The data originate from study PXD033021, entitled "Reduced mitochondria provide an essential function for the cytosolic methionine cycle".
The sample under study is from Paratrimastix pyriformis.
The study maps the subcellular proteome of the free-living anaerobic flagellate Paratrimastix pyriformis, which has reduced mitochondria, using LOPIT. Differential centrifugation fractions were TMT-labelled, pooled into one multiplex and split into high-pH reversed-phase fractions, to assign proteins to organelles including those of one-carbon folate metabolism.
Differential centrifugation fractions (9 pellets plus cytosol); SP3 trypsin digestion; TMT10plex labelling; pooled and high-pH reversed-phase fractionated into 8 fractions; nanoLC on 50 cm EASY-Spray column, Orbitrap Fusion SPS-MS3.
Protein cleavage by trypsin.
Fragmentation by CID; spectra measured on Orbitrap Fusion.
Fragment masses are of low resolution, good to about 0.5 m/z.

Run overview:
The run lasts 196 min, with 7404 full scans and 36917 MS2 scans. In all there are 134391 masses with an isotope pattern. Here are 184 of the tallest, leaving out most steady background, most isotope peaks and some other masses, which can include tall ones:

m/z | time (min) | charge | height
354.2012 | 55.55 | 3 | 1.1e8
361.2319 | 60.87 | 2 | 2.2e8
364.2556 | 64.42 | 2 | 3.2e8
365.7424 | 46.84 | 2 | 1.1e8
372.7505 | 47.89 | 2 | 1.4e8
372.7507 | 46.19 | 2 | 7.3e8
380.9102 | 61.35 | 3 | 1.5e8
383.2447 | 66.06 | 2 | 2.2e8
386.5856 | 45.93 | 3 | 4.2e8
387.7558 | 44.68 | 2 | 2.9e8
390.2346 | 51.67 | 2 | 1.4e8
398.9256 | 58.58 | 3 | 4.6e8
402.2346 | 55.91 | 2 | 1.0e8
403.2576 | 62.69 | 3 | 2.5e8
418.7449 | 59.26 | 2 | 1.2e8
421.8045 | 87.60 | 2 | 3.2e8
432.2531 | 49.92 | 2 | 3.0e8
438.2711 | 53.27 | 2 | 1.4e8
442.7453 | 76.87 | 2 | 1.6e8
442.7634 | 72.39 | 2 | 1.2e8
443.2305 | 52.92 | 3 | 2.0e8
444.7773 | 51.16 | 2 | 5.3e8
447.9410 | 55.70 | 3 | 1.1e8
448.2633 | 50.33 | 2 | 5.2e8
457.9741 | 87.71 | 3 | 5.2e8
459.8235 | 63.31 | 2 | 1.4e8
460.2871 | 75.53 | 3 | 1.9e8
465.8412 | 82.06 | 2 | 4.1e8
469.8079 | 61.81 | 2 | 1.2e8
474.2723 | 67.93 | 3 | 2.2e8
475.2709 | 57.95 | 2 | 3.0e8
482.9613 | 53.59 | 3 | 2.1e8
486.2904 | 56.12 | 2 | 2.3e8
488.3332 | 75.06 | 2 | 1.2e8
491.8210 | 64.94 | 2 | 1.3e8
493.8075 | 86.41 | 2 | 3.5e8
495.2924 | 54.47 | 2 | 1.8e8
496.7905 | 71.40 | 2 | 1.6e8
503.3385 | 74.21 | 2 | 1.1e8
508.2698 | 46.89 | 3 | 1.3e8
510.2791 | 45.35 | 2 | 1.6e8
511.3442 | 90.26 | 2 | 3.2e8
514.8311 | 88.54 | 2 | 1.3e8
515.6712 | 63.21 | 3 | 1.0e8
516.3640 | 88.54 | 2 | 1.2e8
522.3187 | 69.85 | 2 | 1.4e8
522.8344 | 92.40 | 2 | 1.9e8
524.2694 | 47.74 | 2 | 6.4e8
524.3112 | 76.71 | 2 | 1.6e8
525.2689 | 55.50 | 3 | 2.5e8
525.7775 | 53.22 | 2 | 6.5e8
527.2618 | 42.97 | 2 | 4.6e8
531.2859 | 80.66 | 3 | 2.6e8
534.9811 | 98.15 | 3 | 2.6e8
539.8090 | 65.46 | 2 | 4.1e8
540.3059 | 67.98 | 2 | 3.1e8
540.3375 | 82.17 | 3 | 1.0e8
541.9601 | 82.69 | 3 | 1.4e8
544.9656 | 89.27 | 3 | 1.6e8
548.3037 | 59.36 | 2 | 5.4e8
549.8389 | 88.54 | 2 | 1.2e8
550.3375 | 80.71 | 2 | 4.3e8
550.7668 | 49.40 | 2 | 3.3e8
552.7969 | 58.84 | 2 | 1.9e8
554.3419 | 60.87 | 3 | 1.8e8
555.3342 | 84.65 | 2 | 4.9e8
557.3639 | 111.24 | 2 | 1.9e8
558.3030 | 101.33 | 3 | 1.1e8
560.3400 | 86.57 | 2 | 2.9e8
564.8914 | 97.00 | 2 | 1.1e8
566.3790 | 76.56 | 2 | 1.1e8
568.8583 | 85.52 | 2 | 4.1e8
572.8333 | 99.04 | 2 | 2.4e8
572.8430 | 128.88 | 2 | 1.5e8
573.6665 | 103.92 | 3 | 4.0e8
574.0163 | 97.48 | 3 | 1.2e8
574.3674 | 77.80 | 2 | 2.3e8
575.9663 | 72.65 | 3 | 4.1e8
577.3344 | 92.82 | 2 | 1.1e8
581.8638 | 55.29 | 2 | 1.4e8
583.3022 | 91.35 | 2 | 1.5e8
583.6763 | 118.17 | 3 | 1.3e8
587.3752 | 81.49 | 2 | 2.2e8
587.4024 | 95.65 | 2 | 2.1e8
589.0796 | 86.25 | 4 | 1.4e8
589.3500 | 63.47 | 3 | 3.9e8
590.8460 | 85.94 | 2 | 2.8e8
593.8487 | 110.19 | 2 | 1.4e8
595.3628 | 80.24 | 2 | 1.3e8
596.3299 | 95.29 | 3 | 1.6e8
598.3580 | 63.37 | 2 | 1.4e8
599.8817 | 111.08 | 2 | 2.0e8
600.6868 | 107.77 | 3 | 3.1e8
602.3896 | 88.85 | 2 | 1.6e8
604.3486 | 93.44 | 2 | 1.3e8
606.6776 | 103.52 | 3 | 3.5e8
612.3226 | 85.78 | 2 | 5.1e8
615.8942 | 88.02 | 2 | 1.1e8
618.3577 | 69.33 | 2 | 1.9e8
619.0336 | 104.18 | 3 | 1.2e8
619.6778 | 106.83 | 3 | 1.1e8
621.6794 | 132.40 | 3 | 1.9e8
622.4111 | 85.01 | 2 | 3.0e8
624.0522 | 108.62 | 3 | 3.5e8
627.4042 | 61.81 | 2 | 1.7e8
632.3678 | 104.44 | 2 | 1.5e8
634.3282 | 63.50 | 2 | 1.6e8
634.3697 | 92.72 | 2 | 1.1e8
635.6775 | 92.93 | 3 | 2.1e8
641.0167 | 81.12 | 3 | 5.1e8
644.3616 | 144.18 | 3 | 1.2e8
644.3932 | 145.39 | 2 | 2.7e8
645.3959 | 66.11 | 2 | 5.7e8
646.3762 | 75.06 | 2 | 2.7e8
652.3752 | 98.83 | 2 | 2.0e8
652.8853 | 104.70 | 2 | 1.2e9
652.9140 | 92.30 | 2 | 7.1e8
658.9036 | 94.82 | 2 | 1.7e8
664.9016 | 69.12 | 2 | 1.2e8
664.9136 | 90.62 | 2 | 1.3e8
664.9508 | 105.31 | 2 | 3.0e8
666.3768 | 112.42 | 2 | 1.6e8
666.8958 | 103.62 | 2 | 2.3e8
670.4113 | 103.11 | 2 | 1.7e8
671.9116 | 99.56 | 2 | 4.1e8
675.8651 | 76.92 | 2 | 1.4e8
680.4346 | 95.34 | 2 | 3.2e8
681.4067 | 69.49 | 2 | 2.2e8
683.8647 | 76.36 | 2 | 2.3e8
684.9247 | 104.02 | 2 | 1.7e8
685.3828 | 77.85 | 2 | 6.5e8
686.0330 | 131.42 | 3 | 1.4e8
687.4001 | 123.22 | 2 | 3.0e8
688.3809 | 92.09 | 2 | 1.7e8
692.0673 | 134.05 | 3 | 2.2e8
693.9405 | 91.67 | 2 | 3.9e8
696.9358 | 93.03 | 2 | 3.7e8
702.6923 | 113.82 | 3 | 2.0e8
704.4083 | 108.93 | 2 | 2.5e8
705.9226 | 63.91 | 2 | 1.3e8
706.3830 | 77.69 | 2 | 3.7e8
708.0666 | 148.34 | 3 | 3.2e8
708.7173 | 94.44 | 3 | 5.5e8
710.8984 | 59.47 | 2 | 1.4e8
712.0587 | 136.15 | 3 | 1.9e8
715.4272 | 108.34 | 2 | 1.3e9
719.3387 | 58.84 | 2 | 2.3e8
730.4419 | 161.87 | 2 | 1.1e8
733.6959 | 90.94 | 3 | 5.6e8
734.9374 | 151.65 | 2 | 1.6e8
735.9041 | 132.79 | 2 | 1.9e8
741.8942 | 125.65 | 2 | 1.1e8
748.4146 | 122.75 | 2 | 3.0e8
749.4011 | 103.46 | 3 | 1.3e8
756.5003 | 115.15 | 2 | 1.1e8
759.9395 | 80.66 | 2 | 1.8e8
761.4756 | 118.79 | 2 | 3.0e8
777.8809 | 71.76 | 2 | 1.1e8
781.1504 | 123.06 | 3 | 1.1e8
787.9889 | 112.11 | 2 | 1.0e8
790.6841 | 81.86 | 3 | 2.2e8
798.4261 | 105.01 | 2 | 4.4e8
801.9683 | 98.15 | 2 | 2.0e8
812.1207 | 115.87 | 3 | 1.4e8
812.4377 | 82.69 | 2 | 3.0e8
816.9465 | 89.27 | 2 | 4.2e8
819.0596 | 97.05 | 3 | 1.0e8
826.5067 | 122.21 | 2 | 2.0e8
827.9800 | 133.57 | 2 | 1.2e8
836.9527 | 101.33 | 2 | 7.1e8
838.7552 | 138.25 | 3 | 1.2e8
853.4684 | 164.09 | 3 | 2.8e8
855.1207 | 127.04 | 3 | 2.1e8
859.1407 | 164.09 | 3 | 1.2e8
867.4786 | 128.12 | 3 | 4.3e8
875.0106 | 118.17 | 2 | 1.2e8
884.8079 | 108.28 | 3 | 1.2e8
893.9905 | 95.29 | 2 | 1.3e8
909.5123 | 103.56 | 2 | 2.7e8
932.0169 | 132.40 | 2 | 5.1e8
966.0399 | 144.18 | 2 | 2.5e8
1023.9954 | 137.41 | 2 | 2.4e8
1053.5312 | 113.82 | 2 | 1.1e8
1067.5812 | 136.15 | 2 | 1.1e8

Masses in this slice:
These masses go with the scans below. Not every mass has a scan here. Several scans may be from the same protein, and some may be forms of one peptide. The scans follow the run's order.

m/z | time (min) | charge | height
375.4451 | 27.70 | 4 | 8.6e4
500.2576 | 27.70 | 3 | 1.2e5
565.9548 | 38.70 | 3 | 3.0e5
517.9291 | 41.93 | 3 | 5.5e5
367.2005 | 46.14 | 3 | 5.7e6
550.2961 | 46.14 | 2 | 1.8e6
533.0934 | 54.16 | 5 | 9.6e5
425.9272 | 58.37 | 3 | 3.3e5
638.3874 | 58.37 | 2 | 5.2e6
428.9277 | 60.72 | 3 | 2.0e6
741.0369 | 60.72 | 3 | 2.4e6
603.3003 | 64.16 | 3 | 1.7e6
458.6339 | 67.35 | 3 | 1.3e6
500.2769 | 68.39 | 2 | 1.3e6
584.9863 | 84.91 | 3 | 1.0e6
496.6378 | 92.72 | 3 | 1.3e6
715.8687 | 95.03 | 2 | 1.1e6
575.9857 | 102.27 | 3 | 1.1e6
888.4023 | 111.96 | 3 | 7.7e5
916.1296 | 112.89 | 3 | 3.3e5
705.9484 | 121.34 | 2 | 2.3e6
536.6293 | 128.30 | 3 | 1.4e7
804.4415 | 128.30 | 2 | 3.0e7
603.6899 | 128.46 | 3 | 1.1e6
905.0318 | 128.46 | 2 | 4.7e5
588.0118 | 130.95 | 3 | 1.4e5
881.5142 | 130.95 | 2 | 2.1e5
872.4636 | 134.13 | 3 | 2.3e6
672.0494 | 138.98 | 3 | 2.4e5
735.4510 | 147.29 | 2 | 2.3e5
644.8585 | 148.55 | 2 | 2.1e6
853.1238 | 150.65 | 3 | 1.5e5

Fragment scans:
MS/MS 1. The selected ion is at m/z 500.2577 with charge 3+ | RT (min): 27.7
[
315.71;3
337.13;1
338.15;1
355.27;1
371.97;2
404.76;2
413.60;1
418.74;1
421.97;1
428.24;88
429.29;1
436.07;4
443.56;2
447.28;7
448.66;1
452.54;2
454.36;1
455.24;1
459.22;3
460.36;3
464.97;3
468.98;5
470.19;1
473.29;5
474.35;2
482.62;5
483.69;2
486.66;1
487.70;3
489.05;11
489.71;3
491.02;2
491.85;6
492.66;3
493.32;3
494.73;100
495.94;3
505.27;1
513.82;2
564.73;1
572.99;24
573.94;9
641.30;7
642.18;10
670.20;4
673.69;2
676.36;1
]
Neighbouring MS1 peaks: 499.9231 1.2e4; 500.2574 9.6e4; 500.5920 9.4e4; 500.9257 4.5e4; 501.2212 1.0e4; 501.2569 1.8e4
Fragment ions:
- 428.24: y8 3+
- 473.29: y2
- 474.35: y2 isotope
- 572.99: y7 2+
Hits:
  C[+57.0215]GHC[+57.0215]NQLRPK[+229.1629] - 99%

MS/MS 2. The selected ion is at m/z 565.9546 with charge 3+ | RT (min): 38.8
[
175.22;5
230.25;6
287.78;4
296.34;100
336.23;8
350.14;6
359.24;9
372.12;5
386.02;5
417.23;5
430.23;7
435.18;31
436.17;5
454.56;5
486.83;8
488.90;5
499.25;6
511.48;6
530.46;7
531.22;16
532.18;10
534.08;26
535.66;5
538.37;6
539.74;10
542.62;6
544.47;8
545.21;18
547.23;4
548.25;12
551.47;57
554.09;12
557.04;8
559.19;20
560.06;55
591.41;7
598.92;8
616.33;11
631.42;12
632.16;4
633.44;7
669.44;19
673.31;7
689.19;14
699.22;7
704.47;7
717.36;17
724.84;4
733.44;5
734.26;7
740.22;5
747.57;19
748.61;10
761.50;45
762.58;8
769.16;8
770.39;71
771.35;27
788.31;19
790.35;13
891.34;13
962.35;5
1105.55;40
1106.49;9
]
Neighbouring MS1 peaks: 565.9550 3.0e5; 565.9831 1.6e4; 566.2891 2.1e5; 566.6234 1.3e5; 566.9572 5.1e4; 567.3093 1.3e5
Fragment ions:
- 175.22: y1
- 296.34: y4 2+
- 359.24: b1
- 417.23: y3-H2O
- 430.23: b2
- 435.18: y3
- 486.83: b8-H2O 2+
- 531.22: a3
- 559.19: b3
- 560.06: prec-H2O 3+
- 591.41: y4
- 616.33: b4
- 631.42: b10 2+
- 669.44: y12 2+
- 717.36: b5
- 761.50: b12 2+
- 770.39: b6-H2O
- 771.35: b6-H2O isotope
- 788.31: b6
- 790.35: y6-NH3
- 1105.55: b9
- 1106.49: b9 isotope
Hits:
  [+229.1629]-EAEGTATTDRPYR - 98%

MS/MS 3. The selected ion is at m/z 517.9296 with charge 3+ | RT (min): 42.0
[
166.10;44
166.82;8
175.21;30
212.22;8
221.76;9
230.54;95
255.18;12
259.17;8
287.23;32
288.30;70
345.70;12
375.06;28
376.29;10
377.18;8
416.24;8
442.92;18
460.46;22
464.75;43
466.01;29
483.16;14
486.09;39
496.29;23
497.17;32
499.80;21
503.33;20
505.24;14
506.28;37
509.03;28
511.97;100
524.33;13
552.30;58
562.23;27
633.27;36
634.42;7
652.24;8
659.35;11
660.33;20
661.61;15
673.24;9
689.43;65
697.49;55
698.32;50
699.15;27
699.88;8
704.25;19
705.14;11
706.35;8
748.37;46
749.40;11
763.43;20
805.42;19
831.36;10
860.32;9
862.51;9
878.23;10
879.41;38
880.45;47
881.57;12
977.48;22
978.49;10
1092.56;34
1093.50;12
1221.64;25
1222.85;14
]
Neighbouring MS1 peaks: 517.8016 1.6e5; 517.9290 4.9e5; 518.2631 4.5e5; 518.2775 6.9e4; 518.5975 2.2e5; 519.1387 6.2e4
Fragment ions:
- 166.10: y2 2+
- 175.21: y1
- 288.30: y4 2+
- 345.70: y5 2+
- 460.46: y8 2+
- 505.24: b2
- 511.97: prec-H2O 3+
- 524.33: y10 2+
- 562.23: b3
- 633.27: b4
- 634.42: b4 isotope
- 689.43: b11 2+
- 831.36: y7-NH3
- 862.51: b7
- 977.48: b8
- 978.49: b8 isotope
- 1092.56: b9
- 1093.50: b9 isotope
- 1221.64: b10
Hits:
  [+229.1629]-FQGAAGTDDERR - 99%

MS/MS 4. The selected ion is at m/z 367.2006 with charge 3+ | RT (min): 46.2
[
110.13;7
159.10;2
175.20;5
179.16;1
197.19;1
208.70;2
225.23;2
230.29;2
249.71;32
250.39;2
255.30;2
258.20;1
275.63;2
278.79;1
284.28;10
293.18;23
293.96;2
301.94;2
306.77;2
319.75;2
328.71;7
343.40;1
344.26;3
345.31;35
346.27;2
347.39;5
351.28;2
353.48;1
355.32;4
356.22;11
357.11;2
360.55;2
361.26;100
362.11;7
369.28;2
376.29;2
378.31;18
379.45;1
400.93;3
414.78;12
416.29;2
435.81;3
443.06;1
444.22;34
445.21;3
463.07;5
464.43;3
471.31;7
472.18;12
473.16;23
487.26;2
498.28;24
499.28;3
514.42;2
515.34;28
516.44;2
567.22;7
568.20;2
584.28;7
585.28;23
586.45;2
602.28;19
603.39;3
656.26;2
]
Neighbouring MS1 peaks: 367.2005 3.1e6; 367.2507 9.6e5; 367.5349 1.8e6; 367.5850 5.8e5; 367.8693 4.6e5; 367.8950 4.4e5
Fragment ions:
- 110.13: imm H
- 175.20: y1
- 249.71: y3 2+
- 284.28: y4-H2O 2+
- 293.18: y4 2+
- 328.71: y5 2+
- 345.31: b1
- 361.26: y2
- 362.11: y2 isotope
- 378.31: y6 2+
- 416.29: a2
- 444.22: b2
- 445.21: b2 isotope
- 498.28: y3
- 499.28: y3 isotope
- 515.34: b3
- 516.44: b3 isotope
- 585.28: y4
- 586.45: y4 isotope
- 602.28: b4
- 603.39: b4 isotope
- 656.26: y5
Hits:
  [+229.1629]-DVASHWR - 99%

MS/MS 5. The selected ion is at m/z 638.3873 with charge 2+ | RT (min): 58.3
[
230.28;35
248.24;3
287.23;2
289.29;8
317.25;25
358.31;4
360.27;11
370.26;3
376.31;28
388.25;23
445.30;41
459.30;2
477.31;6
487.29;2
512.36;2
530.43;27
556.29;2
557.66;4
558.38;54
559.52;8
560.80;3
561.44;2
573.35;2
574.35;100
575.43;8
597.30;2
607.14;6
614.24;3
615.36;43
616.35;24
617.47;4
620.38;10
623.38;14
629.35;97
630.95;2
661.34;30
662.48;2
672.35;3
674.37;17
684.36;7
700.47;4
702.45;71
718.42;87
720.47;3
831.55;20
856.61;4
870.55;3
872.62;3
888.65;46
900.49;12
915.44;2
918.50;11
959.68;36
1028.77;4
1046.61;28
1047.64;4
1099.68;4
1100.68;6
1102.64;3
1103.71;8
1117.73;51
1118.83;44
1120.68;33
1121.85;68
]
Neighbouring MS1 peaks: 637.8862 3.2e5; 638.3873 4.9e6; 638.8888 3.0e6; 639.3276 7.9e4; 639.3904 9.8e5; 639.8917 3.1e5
Fragment ions:
- 289.29: a1
- 317.25: b1
- 358.31: y1-H2O
- 360.27: a2
- 370.26: b2-H2O
- 376.31: y1
- 388.25: b2
- 445.30: b3
- 459.30: y2-H2O
- 477.31: y2
- 530.43: a4
- 558.38: b4
- 559.52: b4 isotope
- 574.35: y3
- 575.43: y3 isotope
- 597.30: b5-H2O
- 615.36: b5
- 629.35: prec-H2O 2+
- 661.34: y4
- 662.48: y4 isotope
- 674.37: a6
- 684.36: b6-H2O
- 700.47: y5-H2O
- 702.45: b6
- 718.42: y5
- 831.55: y6
- 870.55: y7-H2O
- 872.62: a8
- 888.65: y7
- 900.49: b8
- 959.68: y8
Hits:
  [+229.1629]-SAGLGSPTK[+229.1629] - 99%

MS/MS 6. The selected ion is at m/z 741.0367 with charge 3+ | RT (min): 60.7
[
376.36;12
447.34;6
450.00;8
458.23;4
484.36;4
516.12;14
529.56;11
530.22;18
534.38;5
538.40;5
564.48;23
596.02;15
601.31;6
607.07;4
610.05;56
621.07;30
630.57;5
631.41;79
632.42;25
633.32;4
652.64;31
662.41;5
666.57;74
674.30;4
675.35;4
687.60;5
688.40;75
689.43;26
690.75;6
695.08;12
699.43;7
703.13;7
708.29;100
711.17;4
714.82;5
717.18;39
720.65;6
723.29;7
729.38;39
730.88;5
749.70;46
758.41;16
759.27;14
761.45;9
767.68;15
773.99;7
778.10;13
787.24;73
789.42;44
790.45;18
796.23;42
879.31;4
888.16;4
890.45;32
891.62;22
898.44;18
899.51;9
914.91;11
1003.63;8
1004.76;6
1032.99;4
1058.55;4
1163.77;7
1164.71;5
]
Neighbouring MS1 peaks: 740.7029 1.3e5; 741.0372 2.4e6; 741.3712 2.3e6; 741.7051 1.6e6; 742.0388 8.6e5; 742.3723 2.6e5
Fragment ions:
- 376.36: y1
- 447.34: y2
- 450.00: b6 2+
- 530.22: b7 2+
- 534.38: y3
- 610.05: b8 2+
- 631.41: y4
- 632.42: y4 isotope
- 662.41: y10 2+
- 666.57: b9 2+
- 674.30: b4
- 688.40: y5
- 689.43: y5 isotope
- 717.18: b10 2+
- 730.88: y11 2+
- 758.41: b11-H2O 2+
- 761.45: b5
- 767.68: b11 2+
- 789.42: y6
- 790.45: y6 isotope
- 796.23: b12 2+
- 890.45: y7
- 891.62: y7 isotope
- 898.44: b6
- 899.51: b6 isotope
- 1003.63: y8
- 1004.76: y8 isotope
- 1058.55: b7
Hits:
  [+229.1629]-GIC[+57.0215]NSHC[+57.0215]C[+57.0215]LTTGPSAK[+229.1629] - 99%

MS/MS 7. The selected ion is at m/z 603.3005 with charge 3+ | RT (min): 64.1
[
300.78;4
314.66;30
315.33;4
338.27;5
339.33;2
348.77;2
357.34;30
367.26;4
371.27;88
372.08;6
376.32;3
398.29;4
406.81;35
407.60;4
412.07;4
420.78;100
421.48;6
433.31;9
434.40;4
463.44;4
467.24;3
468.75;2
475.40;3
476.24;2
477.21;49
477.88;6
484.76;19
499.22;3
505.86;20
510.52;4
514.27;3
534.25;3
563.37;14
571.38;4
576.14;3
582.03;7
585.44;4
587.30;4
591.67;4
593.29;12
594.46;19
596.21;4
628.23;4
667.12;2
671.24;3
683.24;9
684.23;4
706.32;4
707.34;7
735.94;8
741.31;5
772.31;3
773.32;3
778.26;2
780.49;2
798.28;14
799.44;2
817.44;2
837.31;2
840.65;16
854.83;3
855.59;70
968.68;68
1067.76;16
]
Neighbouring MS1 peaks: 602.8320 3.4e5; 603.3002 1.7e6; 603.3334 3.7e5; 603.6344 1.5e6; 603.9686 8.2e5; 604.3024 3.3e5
Fragment ions:
- 314.66: b3 2+
- 338.27: y2
- 367.26: b1
- 371.27: b4 2+
- 420.78: b5 2+
- 467.24: y3
- 477.21: b6 2+
- 484.76: y8 2+
- 505.86: b7 2+
- 563.37: b8 2+
- 683.24: y5
- 684.23: y5 isotope
- 798.28: y6
- 799.44: y6 isotope
- 840.65: b5
- 855.59: y7
- 968.68: y8
- 1067.76: y9
Hits:
  [+229.1629]-HM[+15.9949]NLVLGDSEEYR - 99%

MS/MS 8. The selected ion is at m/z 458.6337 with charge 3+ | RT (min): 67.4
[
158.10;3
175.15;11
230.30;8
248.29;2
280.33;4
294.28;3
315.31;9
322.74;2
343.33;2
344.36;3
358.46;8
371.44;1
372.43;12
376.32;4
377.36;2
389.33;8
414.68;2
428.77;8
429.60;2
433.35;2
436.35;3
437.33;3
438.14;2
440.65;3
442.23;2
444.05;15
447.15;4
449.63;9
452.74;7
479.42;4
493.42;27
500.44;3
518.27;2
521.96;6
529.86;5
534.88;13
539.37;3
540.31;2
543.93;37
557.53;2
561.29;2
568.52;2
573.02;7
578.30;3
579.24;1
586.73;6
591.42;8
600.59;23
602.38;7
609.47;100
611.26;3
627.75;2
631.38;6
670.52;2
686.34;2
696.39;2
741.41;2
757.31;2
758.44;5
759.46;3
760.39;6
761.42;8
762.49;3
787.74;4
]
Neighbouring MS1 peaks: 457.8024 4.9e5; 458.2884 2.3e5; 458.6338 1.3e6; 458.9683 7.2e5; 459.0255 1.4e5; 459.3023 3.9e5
Fragment ions:
- 175.15: y1
- 372.43: b3 2+
- 389.33: y3
- 428.77: b4 2+
- 493.42: b5 2+
- 518.27: y4
- 534.88: b6-H2O 2+
- 543.93: b6 2+
- 591.42: b7-H2O 2+
- 600.59: b7 2+
- 631.38: y5
Hits:
  [+229.1629]-K[+229.1629]GVIETLR - 99%

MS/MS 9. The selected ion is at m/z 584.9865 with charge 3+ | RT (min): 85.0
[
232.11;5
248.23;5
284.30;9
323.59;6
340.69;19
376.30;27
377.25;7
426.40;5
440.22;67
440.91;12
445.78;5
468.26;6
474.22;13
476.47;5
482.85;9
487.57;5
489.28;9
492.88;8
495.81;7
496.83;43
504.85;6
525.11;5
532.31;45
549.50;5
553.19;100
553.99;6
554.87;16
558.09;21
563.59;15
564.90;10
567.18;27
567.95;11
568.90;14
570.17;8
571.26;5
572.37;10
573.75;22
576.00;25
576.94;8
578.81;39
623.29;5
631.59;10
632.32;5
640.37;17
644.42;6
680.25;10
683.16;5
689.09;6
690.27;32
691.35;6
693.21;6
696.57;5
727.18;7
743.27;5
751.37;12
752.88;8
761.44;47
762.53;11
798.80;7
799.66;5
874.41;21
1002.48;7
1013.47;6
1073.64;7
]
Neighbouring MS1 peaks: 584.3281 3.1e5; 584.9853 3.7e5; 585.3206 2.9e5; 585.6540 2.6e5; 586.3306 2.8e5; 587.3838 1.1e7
Fragment ions:
- 232.11: y2
- 284.30: b3 2+
- 340.69: b4 2+
- 376.30: b5 2+
- 440.22: b6 2+
- 474.22: y4
- 492.88: y9-H2O 2+
- 496.83: b7 2+
- 532.31: b8 2+
- 567.18: b3
- 573.75: b9-H2O 2+
- 578.81: prec-H2O 3+
- 640.37: b10 2+
- 680.25: b4
- 690.27: y6
- 691.35: y6 isotope
- 743.27: y7-H2O
- 751.37: b5
- 752.88: b12-NH3 2+ or b12-H2O 2+
- 761.44: b12 2+ or y7
- 874.41: y8
- 1002.48: y9
- 1073.64: y10
Hits:
  [+229.1629]-EAHIAQIATDIEGR - 99%

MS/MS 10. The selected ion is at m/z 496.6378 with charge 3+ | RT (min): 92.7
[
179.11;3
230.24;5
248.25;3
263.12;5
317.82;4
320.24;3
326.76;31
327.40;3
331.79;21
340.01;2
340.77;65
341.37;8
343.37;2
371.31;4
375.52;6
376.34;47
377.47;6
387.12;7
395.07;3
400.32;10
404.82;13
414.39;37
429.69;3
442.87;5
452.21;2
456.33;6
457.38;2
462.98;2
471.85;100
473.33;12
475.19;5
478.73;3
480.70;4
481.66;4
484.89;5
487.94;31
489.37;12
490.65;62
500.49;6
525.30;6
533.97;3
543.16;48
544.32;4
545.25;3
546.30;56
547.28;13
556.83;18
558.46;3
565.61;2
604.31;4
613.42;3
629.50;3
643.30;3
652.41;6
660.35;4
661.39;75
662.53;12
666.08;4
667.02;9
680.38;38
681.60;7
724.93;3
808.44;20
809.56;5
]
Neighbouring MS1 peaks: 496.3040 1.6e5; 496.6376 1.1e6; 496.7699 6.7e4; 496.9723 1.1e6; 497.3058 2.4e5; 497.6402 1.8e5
Fragment ions:
- 340.77: b4 2+
- 343.37: b1
- 376.34: y1
- 377.47: y1 isotope
- 404.82: y5 2+
- 414.39: b5 2+
- 456.33: b2
- 457.38: b2 isotope
- 471.85: b6 2+
- 473.33: y6 2+
- 489.37: y2
- 490.65: prec-H2O 3+
- 525.30: b3-H2O
- 546.30: y3
- 547.28: y3 isotope
- 556.83: b8 2+
- 661.39: y4
- 662.53: y4 isotope
- 680.38: b4
- 808.44: y5
Hits:
  [+229.1629]-IISHFDGLK[+229.1629] - 99%

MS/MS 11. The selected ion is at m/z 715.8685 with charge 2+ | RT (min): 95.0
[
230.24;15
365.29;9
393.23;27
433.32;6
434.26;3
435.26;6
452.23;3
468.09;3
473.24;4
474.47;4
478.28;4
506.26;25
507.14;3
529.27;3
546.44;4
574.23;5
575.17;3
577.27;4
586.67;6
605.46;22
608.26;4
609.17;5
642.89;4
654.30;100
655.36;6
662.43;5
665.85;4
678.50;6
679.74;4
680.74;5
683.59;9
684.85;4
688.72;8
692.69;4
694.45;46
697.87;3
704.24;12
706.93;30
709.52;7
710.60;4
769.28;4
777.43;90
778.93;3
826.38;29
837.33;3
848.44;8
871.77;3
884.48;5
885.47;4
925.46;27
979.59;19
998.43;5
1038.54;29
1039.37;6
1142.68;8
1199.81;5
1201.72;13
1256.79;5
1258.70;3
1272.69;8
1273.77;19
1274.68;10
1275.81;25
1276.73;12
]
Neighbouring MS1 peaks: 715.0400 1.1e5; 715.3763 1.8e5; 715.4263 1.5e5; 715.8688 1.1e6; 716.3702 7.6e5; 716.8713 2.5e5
Fragment ions:
- 365.29: a1
- 393.23: b1
- 435.26: y4-NH3
- 452.23: y4
- 478.28: a2
- 506.26: b2
- 507.14: b2 isotope
- 605.46: b3
- 654.30: y6
- 655.36: y6 isotope
- 662.43: b4
- 706.93: prec-H2O 2+
- 769.28: y7
- 777.43: b5
- 826.38: y8
- 848.44: b6
- 925.46: y9
- 979.59: b7
- 1038.54: y10
- 1039.37: y10 isotope
- 1142.68: b8
- 1256.79: b10
Hits:
  [+229.1629]-YLVGDAMYGGR - 99%

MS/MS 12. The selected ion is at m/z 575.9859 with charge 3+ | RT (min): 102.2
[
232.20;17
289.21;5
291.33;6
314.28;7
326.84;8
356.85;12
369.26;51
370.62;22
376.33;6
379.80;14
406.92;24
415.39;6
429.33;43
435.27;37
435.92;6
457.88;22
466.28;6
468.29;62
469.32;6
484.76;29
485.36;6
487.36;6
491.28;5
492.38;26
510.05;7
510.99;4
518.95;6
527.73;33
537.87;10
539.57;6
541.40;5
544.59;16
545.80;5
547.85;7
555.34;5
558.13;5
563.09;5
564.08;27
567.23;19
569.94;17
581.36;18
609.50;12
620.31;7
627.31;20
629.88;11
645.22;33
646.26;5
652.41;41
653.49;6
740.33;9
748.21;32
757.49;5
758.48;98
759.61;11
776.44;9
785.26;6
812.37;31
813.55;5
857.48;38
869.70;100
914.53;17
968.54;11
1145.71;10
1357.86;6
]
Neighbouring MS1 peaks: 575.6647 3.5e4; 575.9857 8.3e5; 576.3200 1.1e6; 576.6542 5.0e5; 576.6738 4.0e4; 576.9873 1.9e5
Fragment ions:
- 232.20: y2
- 291.33: y5 2+
- 326.84: y6 2+
- 369.26: y3
- 379.80: b5 2+
- 406.92: y7 2+
- 429.33: b6 2+
- 435.27: y8 2+
- 457.88: b7 2+
- 468.29: y4
- 484.76: y9 2+
- 487.36: b2
- 537.87: b8 2+
- 541.40: y10 2+
- 569.94: prec-H2O 3+
- 581.36: y5
- 620.31: y12 2+
- 627.31: b4-H2O
- 629.88: b10 2+
- 652.41: y6
- 653.49: y6 isotope
- 748.21: b12 2+
- 758.48: b5
- 759.61: b5 isotope
- 776.44: b13 2+
- 812.37: y7
- 813.55: y7 isotope
- 857.48: b6
- 914.53: b7
- 968.54: y9
- 1145.71: b9
- 1357.86: b11
Hits:
  [+229.1629]-WAGTLVGC[+57.0215]ALVHGR - 99%

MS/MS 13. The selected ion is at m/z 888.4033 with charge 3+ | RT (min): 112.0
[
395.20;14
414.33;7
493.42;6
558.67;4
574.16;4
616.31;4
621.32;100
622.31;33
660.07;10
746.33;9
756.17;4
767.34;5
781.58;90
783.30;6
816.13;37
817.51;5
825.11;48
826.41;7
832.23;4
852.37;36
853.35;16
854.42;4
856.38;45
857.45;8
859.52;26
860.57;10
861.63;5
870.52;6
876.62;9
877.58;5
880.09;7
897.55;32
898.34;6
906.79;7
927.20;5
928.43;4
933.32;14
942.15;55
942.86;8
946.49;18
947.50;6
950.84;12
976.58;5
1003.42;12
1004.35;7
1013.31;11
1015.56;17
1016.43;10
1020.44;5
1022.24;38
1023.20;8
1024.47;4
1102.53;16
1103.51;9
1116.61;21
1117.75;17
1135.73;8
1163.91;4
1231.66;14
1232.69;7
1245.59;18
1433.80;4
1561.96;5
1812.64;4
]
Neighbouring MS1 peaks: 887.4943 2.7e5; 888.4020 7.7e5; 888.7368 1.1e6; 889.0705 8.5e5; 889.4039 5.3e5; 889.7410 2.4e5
Fragment ions:
- 395.20: y3
- 414.33: b2
- 621.32: y5
- 622.31: y5 isotope
- 660.07: b11 2+
- 746.33: b5
- 781.58: b13 2+
- 816.13: b14-H2O 2+
- 825.11: b14 2+
- 852.37: y7
- 853.35: y7 isotope
- 859.52: y15 2+ or b6
- 897.55: b15-H2O 2+
- 942.15: b16 2+
- 946.49: b7
- 947.50: b7 isotope
- 950.84: y17-NH3 2+ or y17-H2O 2+
- 1003.42: b8
- 1004.35: b8 isotope
- 1015.56: y8
- 1016.43: y8 isotope
- 1022.24: b17 2+
- 1102.53: y9
- 1103.51: y9 isotope
- 1116.61: b9
- 1117.75: b9 isotope
- 1231.66: b10
- 1232.69: b10 isotope
- 1433.80: b12
Hits:
  [+229.1629]-LAC[+57.0215]GDLSGLDSDQSYAC[+57.0215]PEGYR - 99%

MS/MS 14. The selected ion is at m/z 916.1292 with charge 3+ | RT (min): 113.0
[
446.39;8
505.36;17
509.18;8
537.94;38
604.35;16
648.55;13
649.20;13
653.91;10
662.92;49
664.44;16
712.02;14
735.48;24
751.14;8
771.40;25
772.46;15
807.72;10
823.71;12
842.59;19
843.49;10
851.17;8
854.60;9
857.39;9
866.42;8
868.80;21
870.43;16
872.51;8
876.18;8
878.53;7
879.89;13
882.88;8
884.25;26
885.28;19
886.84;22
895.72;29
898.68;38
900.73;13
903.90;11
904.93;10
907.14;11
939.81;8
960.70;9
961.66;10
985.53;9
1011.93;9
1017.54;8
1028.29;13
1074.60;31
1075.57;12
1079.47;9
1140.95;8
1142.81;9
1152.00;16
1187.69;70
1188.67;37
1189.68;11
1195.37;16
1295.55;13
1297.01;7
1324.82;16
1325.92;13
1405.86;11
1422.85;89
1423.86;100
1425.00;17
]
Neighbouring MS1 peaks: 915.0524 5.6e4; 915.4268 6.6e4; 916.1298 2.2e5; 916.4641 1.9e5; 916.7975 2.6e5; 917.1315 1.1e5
Fragment ions:
- 446.39: b2
- 537.94: b8 2+
- 662.92: b10 2+
- 664.44: y6
- 771.40: b5
- 772.46: b5 isotope
- 842.59: a6
- 868.80: b14 2+
- 870.43: b6
- 898.68: y8
- 960.70: b16 2+
- 1017.54: b7
- 1074.60: b8
- 1075.57: b8 isotope
- 1187.69: b9
- 1188.67: b9 isotope
- 1324.82: b10
- 1325.92: b10 isotope
- 1422.85: y13
Hits:
  [+229.1629]-ESPPMVFGLHPNAEIAYSTEATR - 99%

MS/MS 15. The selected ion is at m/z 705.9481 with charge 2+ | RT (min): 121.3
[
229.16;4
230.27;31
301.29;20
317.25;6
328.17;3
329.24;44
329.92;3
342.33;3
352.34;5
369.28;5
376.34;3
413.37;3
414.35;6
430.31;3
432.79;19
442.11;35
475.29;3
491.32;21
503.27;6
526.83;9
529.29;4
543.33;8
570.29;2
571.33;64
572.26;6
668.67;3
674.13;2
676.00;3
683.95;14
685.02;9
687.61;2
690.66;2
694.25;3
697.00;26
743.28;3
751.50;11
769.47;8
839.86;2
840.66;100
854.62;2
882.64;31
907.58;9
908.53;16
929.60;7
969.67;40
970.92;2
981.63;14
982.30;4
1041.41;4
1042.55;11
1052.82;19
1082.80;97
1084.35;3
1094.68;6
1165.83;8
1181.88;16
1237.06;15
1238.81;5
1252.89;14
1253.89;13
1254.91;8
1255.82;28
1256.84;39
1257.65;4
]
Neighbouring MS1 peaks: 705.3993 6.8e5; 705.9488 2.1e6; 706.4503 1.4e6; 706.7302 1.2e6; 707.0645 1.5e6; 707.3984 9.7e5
Fragment ions:
- 229.16: y2-NH3
- 301.29: a1
- 329.24: b1
- 342.33: y3-NH3
- 413.37: y4-NH3
- 414.35: a2
- 430.31: y4
- 442.11: b2
- 529.29: y5
- 543.33: a3
- 571.33: b3
- 572.26: b3 isotope
- 668.67: b4
- 697.00: prec-H2O 2+
- 751.50: b5-H2O
- 769.47: b5
- 840.66: y8
- 854.62: a6
- 882.64: b6
- 969.67: y9
- 981.63: b7
- 1052.82: b8
- 1082.80: y10
- 1165.83: b9
- 1237.06: b10
Hits:
  [+229.1629]-VIEPTLVALAR - 99%

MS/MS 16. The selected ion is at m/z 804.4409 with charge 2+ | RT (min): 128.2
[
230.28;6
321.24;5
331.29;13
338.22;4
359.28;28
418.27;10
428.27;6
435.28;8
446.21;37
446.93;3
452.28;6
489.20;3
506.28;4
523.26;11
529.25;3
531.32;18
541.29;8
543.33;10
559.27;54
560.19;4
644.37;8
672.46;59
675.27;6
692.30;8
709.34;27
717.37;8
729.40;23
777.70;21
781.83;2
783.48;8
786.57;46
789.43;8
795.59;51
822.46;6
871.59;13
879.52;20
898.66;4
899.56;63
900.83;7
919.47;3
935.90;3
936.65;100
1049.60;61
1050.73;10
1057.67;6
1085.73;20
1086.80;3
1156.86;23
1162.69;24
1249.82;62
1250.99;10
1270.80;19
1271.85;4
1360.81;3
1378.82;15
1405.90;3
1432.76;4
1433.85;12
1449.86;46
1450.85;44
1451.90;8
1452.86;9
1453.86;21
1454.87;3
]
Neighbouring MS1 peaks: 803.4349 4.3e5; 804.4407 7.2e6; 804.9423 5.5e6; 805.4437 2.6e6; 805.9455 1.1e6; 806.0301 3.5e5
Fragment ions:
- 321.24: y2-NH3
- 331.29: a1
- 338.22: y2
- 359.28: b1
- 418.27: a2
- 428.27: b2-H2O
- 435.28: y3-NH3
- 446.21: b2
- 452.28: y3
- 506.28: y4-NH3
- 523.26: y4
- 531.32: a3
- 541.29: b3-H2O
- 559.27: b3
- 560.19: b3 isotope
- 644.37: a4
- 672.46: b4
- 692.30: y5-NH3
- 709.34: y5
- 729.40: b5
- 786.57: b6
- 795.59: prec-H2O 2+
- 822.46: y6
- 871.59: a7
- 879.52: y7
- 899.56: b7
- 919.47: y8-NH3
- 936.65: y8
- 1049.60: y9
- 1050.73: y9 isotope
- 1057.67: a8
- 1085.73: b8
- 1086.80: b8 isotope
- 1156.86: b9
- 1162.69: y10
- 1249.82: y11
- 1250.99: y11 isotope
- 1270.80: b10
- 1271.85: b10 isotope
- 1405.90: a11
- 1433.85: b11
Hits:
  [+229.1629]-ESLLGGIWANYR - 99%

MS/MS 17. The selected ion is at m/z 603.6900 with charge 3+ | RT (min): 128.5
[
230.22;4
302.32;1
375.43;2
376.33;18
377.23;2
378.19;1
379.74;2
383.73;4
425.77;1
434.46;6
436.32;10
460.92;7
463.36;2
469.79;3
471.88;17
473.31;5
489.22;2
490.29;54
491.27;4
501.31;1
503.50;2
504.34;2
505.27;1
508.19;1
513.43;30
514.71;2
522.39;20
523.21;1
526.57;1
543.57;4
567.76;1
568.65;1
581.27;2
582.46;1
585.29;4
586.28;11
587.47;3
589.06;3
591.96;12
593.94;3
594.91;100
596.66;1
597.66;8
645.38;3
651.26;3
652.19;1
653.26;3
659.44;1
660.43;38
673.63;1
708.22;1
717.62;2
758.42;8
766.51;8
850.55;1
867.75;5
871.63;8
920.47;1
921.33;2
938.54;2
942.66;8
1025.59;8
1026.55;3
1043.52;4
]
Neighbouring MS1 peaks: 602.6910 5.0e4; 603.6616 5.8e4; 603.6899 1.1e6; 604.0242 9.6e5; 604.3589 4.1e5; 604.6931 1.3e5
Fragment ions:
- 376.33: y1
- 377.23: y1 isotope
- 383.73: y4 2+
- 434.46: y5 2+
- 436.32: b6 2+
- 460.92: y6-H2O 2+
- 469.79: y6 2+
- 471.88: b7 2+
- 473.31: y2-NH3
- 490.29: y2
- 491.27: y2 isotope
- 513.43: b3-NH3 or b8-H2O 2+
- 522.39: b8 2+
- 586.28: y3-NH3
- 587.47: y3-NH3 isotope
- 594.91: b9-H2O 2+
- 645.38: b4
- 660.43: b10 2+
- 717.62: b11 2+
- 758.42: b5
- 766.51: y4
- 867.75: y5
- 871.63: b6
- 942.66: b7
- 1025.59: b8-H2O
- 1026.55: b8-H2O isotope
- 1043.52: b8
Hits:
  [+229.1629]-VSNDLIATYLNK[+229.1629] - 99%

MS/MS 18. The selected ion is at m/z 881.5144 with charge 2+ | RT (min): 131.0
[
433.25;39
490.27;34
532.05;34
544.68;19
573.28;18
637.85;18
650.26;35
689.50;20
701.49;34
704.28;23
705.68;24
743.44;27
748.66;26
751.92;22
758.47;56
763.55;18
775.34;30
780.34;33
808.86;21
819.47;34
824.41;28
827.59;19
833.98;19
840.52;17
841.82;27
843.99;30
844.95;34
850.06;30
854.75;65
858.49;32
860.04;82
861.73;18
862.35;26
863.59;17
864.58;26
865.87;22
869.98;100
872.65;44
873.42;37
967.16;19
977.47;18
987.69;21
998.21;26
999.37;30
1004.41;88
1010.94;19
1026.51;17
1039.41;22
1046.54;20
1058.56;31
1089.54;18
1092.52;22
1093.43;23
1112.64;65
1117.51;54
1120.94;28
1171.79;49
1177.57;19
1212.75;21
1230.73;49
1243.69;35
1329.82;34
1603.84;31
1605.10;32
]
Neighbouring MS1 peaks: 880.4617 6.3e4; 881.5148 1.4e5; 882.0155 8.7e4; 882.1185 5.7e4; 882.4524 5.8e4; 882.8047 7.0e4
Fragment ions:
- 433.25: y2
- 490.27: b2
- 532.05: y3
- 573.28: b3-H2O
- 701.49: y11 2+
- 704.28: b4
- 758.47: y5
- 775.34: b5
- 872.65: prec-H2O 2+
- 987.69: y7
- 1004.41: b7
- 1058.56: y8
- 1089.54: a8
- 1117.51: b8
- 1171.79: y9
- 1230.73: b9
- 1329.82: b10
Hits:
  [+229.1629]-METLANDILVGK[+229.1629] - 99%

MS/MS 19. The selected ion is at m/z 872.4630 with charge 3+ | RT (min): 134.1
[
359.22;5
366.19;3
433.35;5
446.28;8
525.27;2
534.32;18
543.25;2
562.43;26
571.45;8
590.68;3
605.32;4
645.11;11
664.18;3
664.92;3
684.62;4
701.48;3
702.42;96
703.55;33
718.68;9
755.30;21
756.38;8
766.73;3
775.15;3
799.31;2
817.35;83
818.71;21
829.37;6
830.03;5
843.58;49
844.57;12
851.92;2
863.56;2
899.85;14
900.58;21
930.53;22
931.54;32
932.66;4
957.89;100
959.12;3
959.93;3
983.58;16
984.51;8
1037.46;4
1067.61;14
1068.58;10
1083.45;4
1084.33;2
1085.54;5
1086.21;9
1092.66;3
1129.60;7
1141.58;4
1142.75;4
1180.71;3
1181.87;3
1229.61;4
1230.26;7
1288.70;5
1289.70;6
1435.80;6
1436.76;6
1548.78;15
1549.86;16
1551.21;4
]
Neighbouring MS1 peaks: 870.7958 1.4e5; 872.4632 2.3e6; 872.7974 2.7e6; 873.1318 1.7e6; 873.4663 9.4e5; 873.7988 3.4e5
Fragment ions:
- 433.35: y2
- 446.28: b2
- 525.27: b3-H2O
- 534.32: y3
- 543.25: b3
- 571.45: b9 2+
- 605.32: y4
- 645.11: b10 2+
- 702.42: y5
- 703.55: y5 isotope
- 755.30: b5
- 756.38: b5 isotope
- 817.35: y6
- 843.58: b13 2+
- 899.85: b14 2+
- 930.53: y7
- 957.89: b15 2+
- 983.58: b7
- 984.51: b7 isotope
- 1067.61: y8
- 1068.58: y8 isotope
- 1085.54: y18 2+
- 1141.58: b9
- 1142.75: b9 isotope
- 1180.71: y9
- 1288.70: b10
- 1435.80: b11
- 1436.76: b11 isotope
- 1548.78: b12
- 1549.86: b12 isotope
Hits:
  [+229.1629]-ESPPDIDTGFFLHIDPATGK[+229.1629] - 99%

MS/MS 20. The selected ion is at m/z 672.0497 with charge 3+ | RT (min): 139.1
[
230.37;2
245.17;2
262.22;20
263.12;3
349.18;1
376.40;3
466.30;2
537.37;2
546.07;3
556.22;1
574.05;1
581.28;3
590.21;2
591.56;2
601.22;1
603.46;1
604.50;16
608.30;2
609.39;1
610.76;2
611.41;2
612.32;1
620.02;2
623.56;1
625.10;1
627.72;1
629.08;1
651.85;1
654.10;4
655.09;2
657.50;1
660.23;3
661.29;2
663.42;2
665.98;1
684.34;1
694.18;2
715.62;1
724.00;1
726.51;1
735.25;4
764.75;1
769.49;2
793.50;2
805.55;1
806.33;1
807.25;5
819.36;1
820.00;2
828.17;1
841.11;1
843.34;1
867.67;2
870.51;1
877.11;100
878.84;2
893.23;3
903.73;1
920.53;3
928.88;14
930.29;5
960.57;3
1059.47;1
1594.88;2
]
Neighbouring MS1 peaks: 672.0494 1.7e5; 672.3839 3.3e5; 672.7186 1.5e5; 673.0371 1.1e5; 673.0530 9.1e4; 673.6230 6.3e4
Fragment ions:
- 262.22: y2
- 546.07: y4-NH3
- 581.28: b3
- 604.50: b7 2+
- 793.50: b5
- 807.25: y6
- 877.11: b11 2+
- 920.53: b12 2+
Hits:
  [+229.1629]-FGFLVGK[+229.1629]PFWDSR - 95%

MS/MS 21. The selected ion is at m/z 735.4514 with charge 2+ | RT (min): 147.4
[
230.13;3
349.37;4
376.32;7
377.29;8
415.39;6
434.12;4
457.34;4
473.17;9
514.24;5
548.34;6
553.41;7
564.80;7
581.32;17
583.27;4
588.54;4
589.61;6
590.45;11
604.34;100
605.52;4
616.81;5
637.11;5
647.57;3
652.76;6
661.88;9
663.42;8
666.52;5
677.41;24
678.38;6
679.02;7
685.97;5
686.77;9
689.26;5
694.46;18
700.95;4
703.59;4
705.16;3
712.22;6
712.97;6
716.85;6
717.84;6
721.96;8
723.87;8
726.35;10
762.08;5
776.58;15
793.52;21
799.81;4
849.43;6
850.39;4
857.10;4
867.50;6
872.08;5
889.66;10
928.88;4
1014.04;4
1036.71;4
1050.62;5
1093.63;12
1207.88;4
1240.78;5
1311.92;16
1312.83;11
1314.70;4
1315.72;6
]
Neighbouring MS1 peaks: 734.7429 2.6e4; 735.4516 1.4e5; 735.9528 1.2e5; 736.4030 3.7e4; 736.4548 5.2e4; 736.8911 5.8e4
Compared with scan 20, this peptide measures about 544.24 Da lighter. The peaks in common include that scan's b3, b5 and b7 2+.
Fragment ions:
- 349.37: a1
- 377.29: b1
- 553.41: a3
- 581.32: b3
- 604.34: b7 2+
- 677.41: y4
- 678.38: y4 isotope
- 694.46: b4
- 726.35: prec-H2O 2+
- 776.58: y5
- 793.52: b5
- 889.66: y6
- 1036.71: y7
- 1093.63: y8
- 1207.88: b7
Hits:
  [+229.1629]-FGFLVGK[+229.1629]PF - 99%

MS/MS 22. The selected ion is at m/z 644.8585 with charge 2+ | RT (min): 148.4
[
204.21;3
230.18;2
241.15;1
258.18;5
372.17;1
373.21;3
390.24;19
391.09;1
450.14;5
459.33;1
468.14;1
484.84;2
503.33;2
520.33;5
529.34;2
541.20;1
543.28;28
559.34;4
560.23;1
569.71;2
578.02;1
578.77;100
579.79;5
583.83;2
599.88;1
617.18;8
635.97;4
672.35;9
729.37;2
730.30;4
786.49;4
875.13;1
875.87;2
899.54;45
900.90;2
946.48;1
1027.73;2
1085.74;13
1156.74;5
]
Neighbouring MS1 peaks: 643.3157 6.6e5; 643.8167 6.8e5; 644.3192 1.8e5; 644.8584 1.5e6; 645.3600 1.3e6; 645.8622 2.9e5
Compared with scan 16, this peptide measures about 319.16 Da lighter. Shared peaks include that scan's b3, b4, b5, b6, b7, b8 and b9. Shifted by that mass: that scan's y4 to 204.21 (y2 here), y5 to 390.24 (y3 here), y8 to 617.18 (y6 here), y9 to 730.30 (y7 here).
Fragment ions:
- 204.21: y2
- 373.21: y3-NH3
- 390.24: y3
- 391.09: y3 isotope
- 543.28: y5-NH3
- 559.34: b3
- 617.18: y6
- 635.97: prec-H2O 2+
- 672.35: b4
- 729.37: b5
- 730.30: y7
- 786.49: b6
- 899.54: b7
- 1085.74: b8
- 1156.74: b9
Hits:
  [+229.1629]-ESLLGGIWAN - 99%

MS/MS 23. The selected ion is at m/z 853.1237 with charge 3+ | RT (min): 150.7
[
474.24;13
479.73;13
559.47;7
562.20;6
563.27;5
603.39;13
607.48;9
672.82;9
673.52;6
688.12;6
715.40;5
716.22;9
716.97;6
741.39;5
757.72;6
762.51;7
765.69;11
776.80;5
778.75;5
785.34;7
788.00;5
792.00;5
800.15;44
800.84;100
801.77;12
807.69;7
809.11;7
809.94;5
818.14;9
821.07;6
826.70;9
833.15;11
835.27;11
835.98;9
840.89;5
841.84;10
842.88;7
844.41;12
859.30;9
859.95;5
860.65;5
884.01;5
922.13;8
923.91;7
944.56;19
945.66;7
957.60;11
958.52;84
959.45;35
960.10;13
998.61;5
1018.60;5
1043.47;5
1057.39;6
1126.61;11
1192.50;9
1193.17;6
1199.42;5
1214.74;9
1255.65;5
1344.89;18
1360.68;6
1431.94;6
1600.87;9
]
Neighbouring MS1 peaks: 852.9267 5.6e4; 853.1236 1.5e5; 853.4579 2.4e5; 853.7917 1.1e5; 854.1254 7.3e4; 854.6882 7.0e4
Fragment ions:
- 474.24: y4
- 479.73: b8 2+
- 559.47: b3
- 603.39: y5
- 607.48: b11 2+
- 672.82: y12 2+
- 716.22: y6 or y13 2+
- 800.84: y15 2+
- 807.69: b15 2+
- 859.30: b7
- 944.56: y8
- 945.66: y8 isotope
- 958.52: b8
- 959.45: b8 isotope
- 1043.47: y9
- 1126.61: b10
- 1192.50: b22 2+
- 1344.89: y12
- 1431.94: y13
Hits:
  [+229.1629]-MVVEGGGVPASPFGVEVLEEGIR - 99%

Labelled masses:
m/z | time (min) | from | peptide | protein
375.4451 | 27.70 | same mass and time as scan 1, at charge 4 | C[+57.0215]GHC[+57.0215]NQLRPK[+229.1629] | Ubiquitin-60S ribosomal protein L40 (A0ABQ8UVH7)
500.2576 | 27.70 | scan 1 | C[+57.0215]GHC[+57.0215]NQLRPK[+229.1629] | Ubiquitin-60S ribosomal protein L40 (A0ABQ8UVH7)
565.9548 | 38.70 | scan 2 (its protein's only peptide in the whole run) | [+229.1629]-EAEGTATTDRPYR | Radical SAM core domain-containing protein (A0ABQ8UUS1) (rests on one peptide)
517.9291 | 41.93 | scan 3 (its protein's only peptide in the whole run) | [+229.1629]-FQGAAGTDDERR | Uncharacterized protein (A0ABQ8UR17) (rests on one peptide)
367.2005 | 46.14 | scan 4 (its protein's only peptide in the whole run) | [+229.1629]-DVASHWR | Prohibitin (A0ABQ8UEU4) (rests on one peptide)
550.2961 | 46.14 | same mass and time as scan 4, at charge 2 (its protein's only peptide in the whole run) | [+229.1629]-DVASHWR | Prohibitin (A0ABQ8UEU4) (rests on one peptide)
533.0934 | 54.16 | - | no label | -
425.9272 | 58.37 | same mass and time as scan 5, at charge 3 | [+229.1629]-SAGLGSPTK[+229.1629] | Autophagy-related protein 27 (A0ABQ8UKF0)
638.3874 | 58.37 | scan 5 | [+229.1629]-SAGLGSPTK[+229.1629] | Autophagy-related protein 27 (A0ABQ8UKF0)
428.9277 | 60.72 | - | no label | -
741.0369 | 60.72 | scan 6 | [+229.1629]-GIC[+57.0215]NSHC[+57.0215]C[+57.0215]LTTGPSAK[+229.1629] | Autophagy-related protein 27 (A0ABQ8UKF0)
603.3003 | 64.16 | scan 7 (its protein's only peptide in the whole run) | [+229.1629]-HM[+15.9949]NLVLGDSEEYR | Sm protein B (A0ABQ8UBN9) (rests on one peptide)
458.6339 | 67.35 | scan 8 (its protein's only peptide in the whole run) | [+229.1629]-K[+229.1629]GVIETLR | Ribulose-phosphate 3-epimerase (A0ABQ8UKQ2) (rests on one peptide)
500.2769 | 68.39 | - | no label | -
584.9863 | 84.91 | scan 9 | [+229.1629]-EAHIAQIATDIEGR | Dynein-1-alpha heavy chain (A0ABQ8UIC2)
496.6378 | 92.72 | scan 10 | [+229.1629]-IISHFDGLK[+229.1629] | Putative tRNA (cytidine(32)/guanosine(34)-2'-O)-methyltransferase (A0ABQ8UR94)
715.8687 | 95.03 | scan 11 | [+229.1629]-YLVGDAMYGGR | Dynein-1-alpha heavy chain (A0ABQ8UIC2)
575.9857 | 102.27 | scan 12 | [+229.1629]-WAGTLVGC[+57.0215]ALVHGR | Uncharacterized protein (A0ABQ8UPL8)
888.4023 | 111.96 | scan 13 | [+229.1629]-LAC[+57.0215]GDLSGLDSDQSYAC[+57.0215]PEGYR | Putative tRNA (cytidine(32)/guanosine(34)-2'-O)-methyltransferase (A0ABQ8UR94)
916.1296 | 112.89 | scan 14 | [+229.1629]-ESPPMVFGLHPNAEIAYSTEATR | Dynein-1-alpha heavy chain (A0ABQ8UIC2)
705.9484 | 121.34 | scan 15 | [+229.1629]-VIEPTLVALAR | Ubiquitin-60S ribosomal protein L40 (A0ABQ8UVH7)
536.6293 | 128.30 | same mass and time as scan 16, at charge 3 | [+229.1629]-ESLLGGIWANYR | Dolichyl-diphosphooligosaccharide--protein glycosyltransferase subunit OST2 (A0ABQ8U6J0)
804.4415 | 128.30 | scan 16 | [+229.1629]-ESLLGGIWANYR | Dolichyl-diphosphooligosaccharide--protein glycosyltransferase subunit OST2 (A0ABQ8U6J0)
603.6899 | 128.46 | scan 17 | [+229.1629]-VSNDLIATYLNK[+229.1629] | Dynein-1-alpha heavy chain (A0ABQ8UIC2)
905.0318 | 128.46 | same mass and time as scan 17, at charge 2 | [+229.1629]-VSNDLIATYLNK[+229.1629] | Dynein-1-alpha heavy chain (A0ABQ8UIC2)
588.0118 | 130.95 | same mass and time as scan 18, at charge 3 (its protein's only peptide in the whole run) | [+229.1629]-METLANDILVGK[+229.1629] | Kinesin protein (A0ABQ8USS8) (rests on one peptide)
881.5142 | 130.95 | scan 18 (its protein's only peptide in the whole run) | [+229.1629]-METLANDILVGK[+229.1629] | Kinesin protein (A0ABQ8USS8) (rests on one peptide)
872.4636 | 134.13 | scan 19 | [+229.1629]-ESPPDIDTGFFLHIDPATGK[+229.1629] | Uncharacterized protein (A0ABQ8UPL8)
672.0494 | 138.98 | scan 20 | [+229.1629]-FGFLVGK[+229.1629]PFWDSR | Uncharacterized protein (A0ABQ8UPL8)
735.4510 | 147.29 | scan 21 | [+229.1629]-FGFLVGK[+229.1629]PF | Uncharacterized protein (A0ABQ8UPL8)
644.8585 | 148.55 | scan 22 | [+229.1629]-ESLLGGIWAN | Dolichyl-diphosphooligosaccharide--protein glycosyltransferase subunit OST2 (A0ABQ8U6J0)
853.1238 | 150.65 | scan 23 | [+229.1629]-MVVEGGGVPASPFGVEVLEEGIR | Eukaryotic translation initiation factor 4C (A0ABQ8UYP3)

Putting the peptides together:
- Scans 1 and 15: 2 peptides of Ubiquitin-60S ribosomal protein L40 (PAPYR_2168, A0ABQ8UVH7). These scans cover residues 77-87 and 115-124 of its 128 residues.
- Scans 5 and 6: 2 peptides of Autophagy-related protein 27 (PAPYR_4446, A0ABQ8UKF0). These scans cover residues 55-70 and 119-127 of its 229 residues.
- Scans 9, 11, 14 and 17: 4 peptides of Dynein-1-alpha heavy chain (PAPYR_6141, A0ABQ8UIC2). These scans cover residues 4346-4357, 4378-4388, 4465-4487 and 4510-4523 of its 4770 residues.
- Scans 10 and 13: 2 peptides of Putative tRNA (cytidine(32)/guanosine(34)-2'-O)-methyltransferase (PAPYR_2419, A0ABQ8UR94). These scans cover residues 101-109 and 236-257 of its 295 residues.
- Scans 12, 19, 20 and 21: 4 peptides of Uncharacterized protein (PAPYR_3431, A0ABQ8UPL8). These scans cover residues 27-39, 119-138 and 296-309 of its 516 residues.
- Scans 16 and 22: 2 peptides of Dolichyl-diphosphooligosaccharide--protein glycosyltransferase subunit OST2 (PAPYR_10207, A0ABQ8U6J0). These scans cover residues 42-53 of its 141 residues.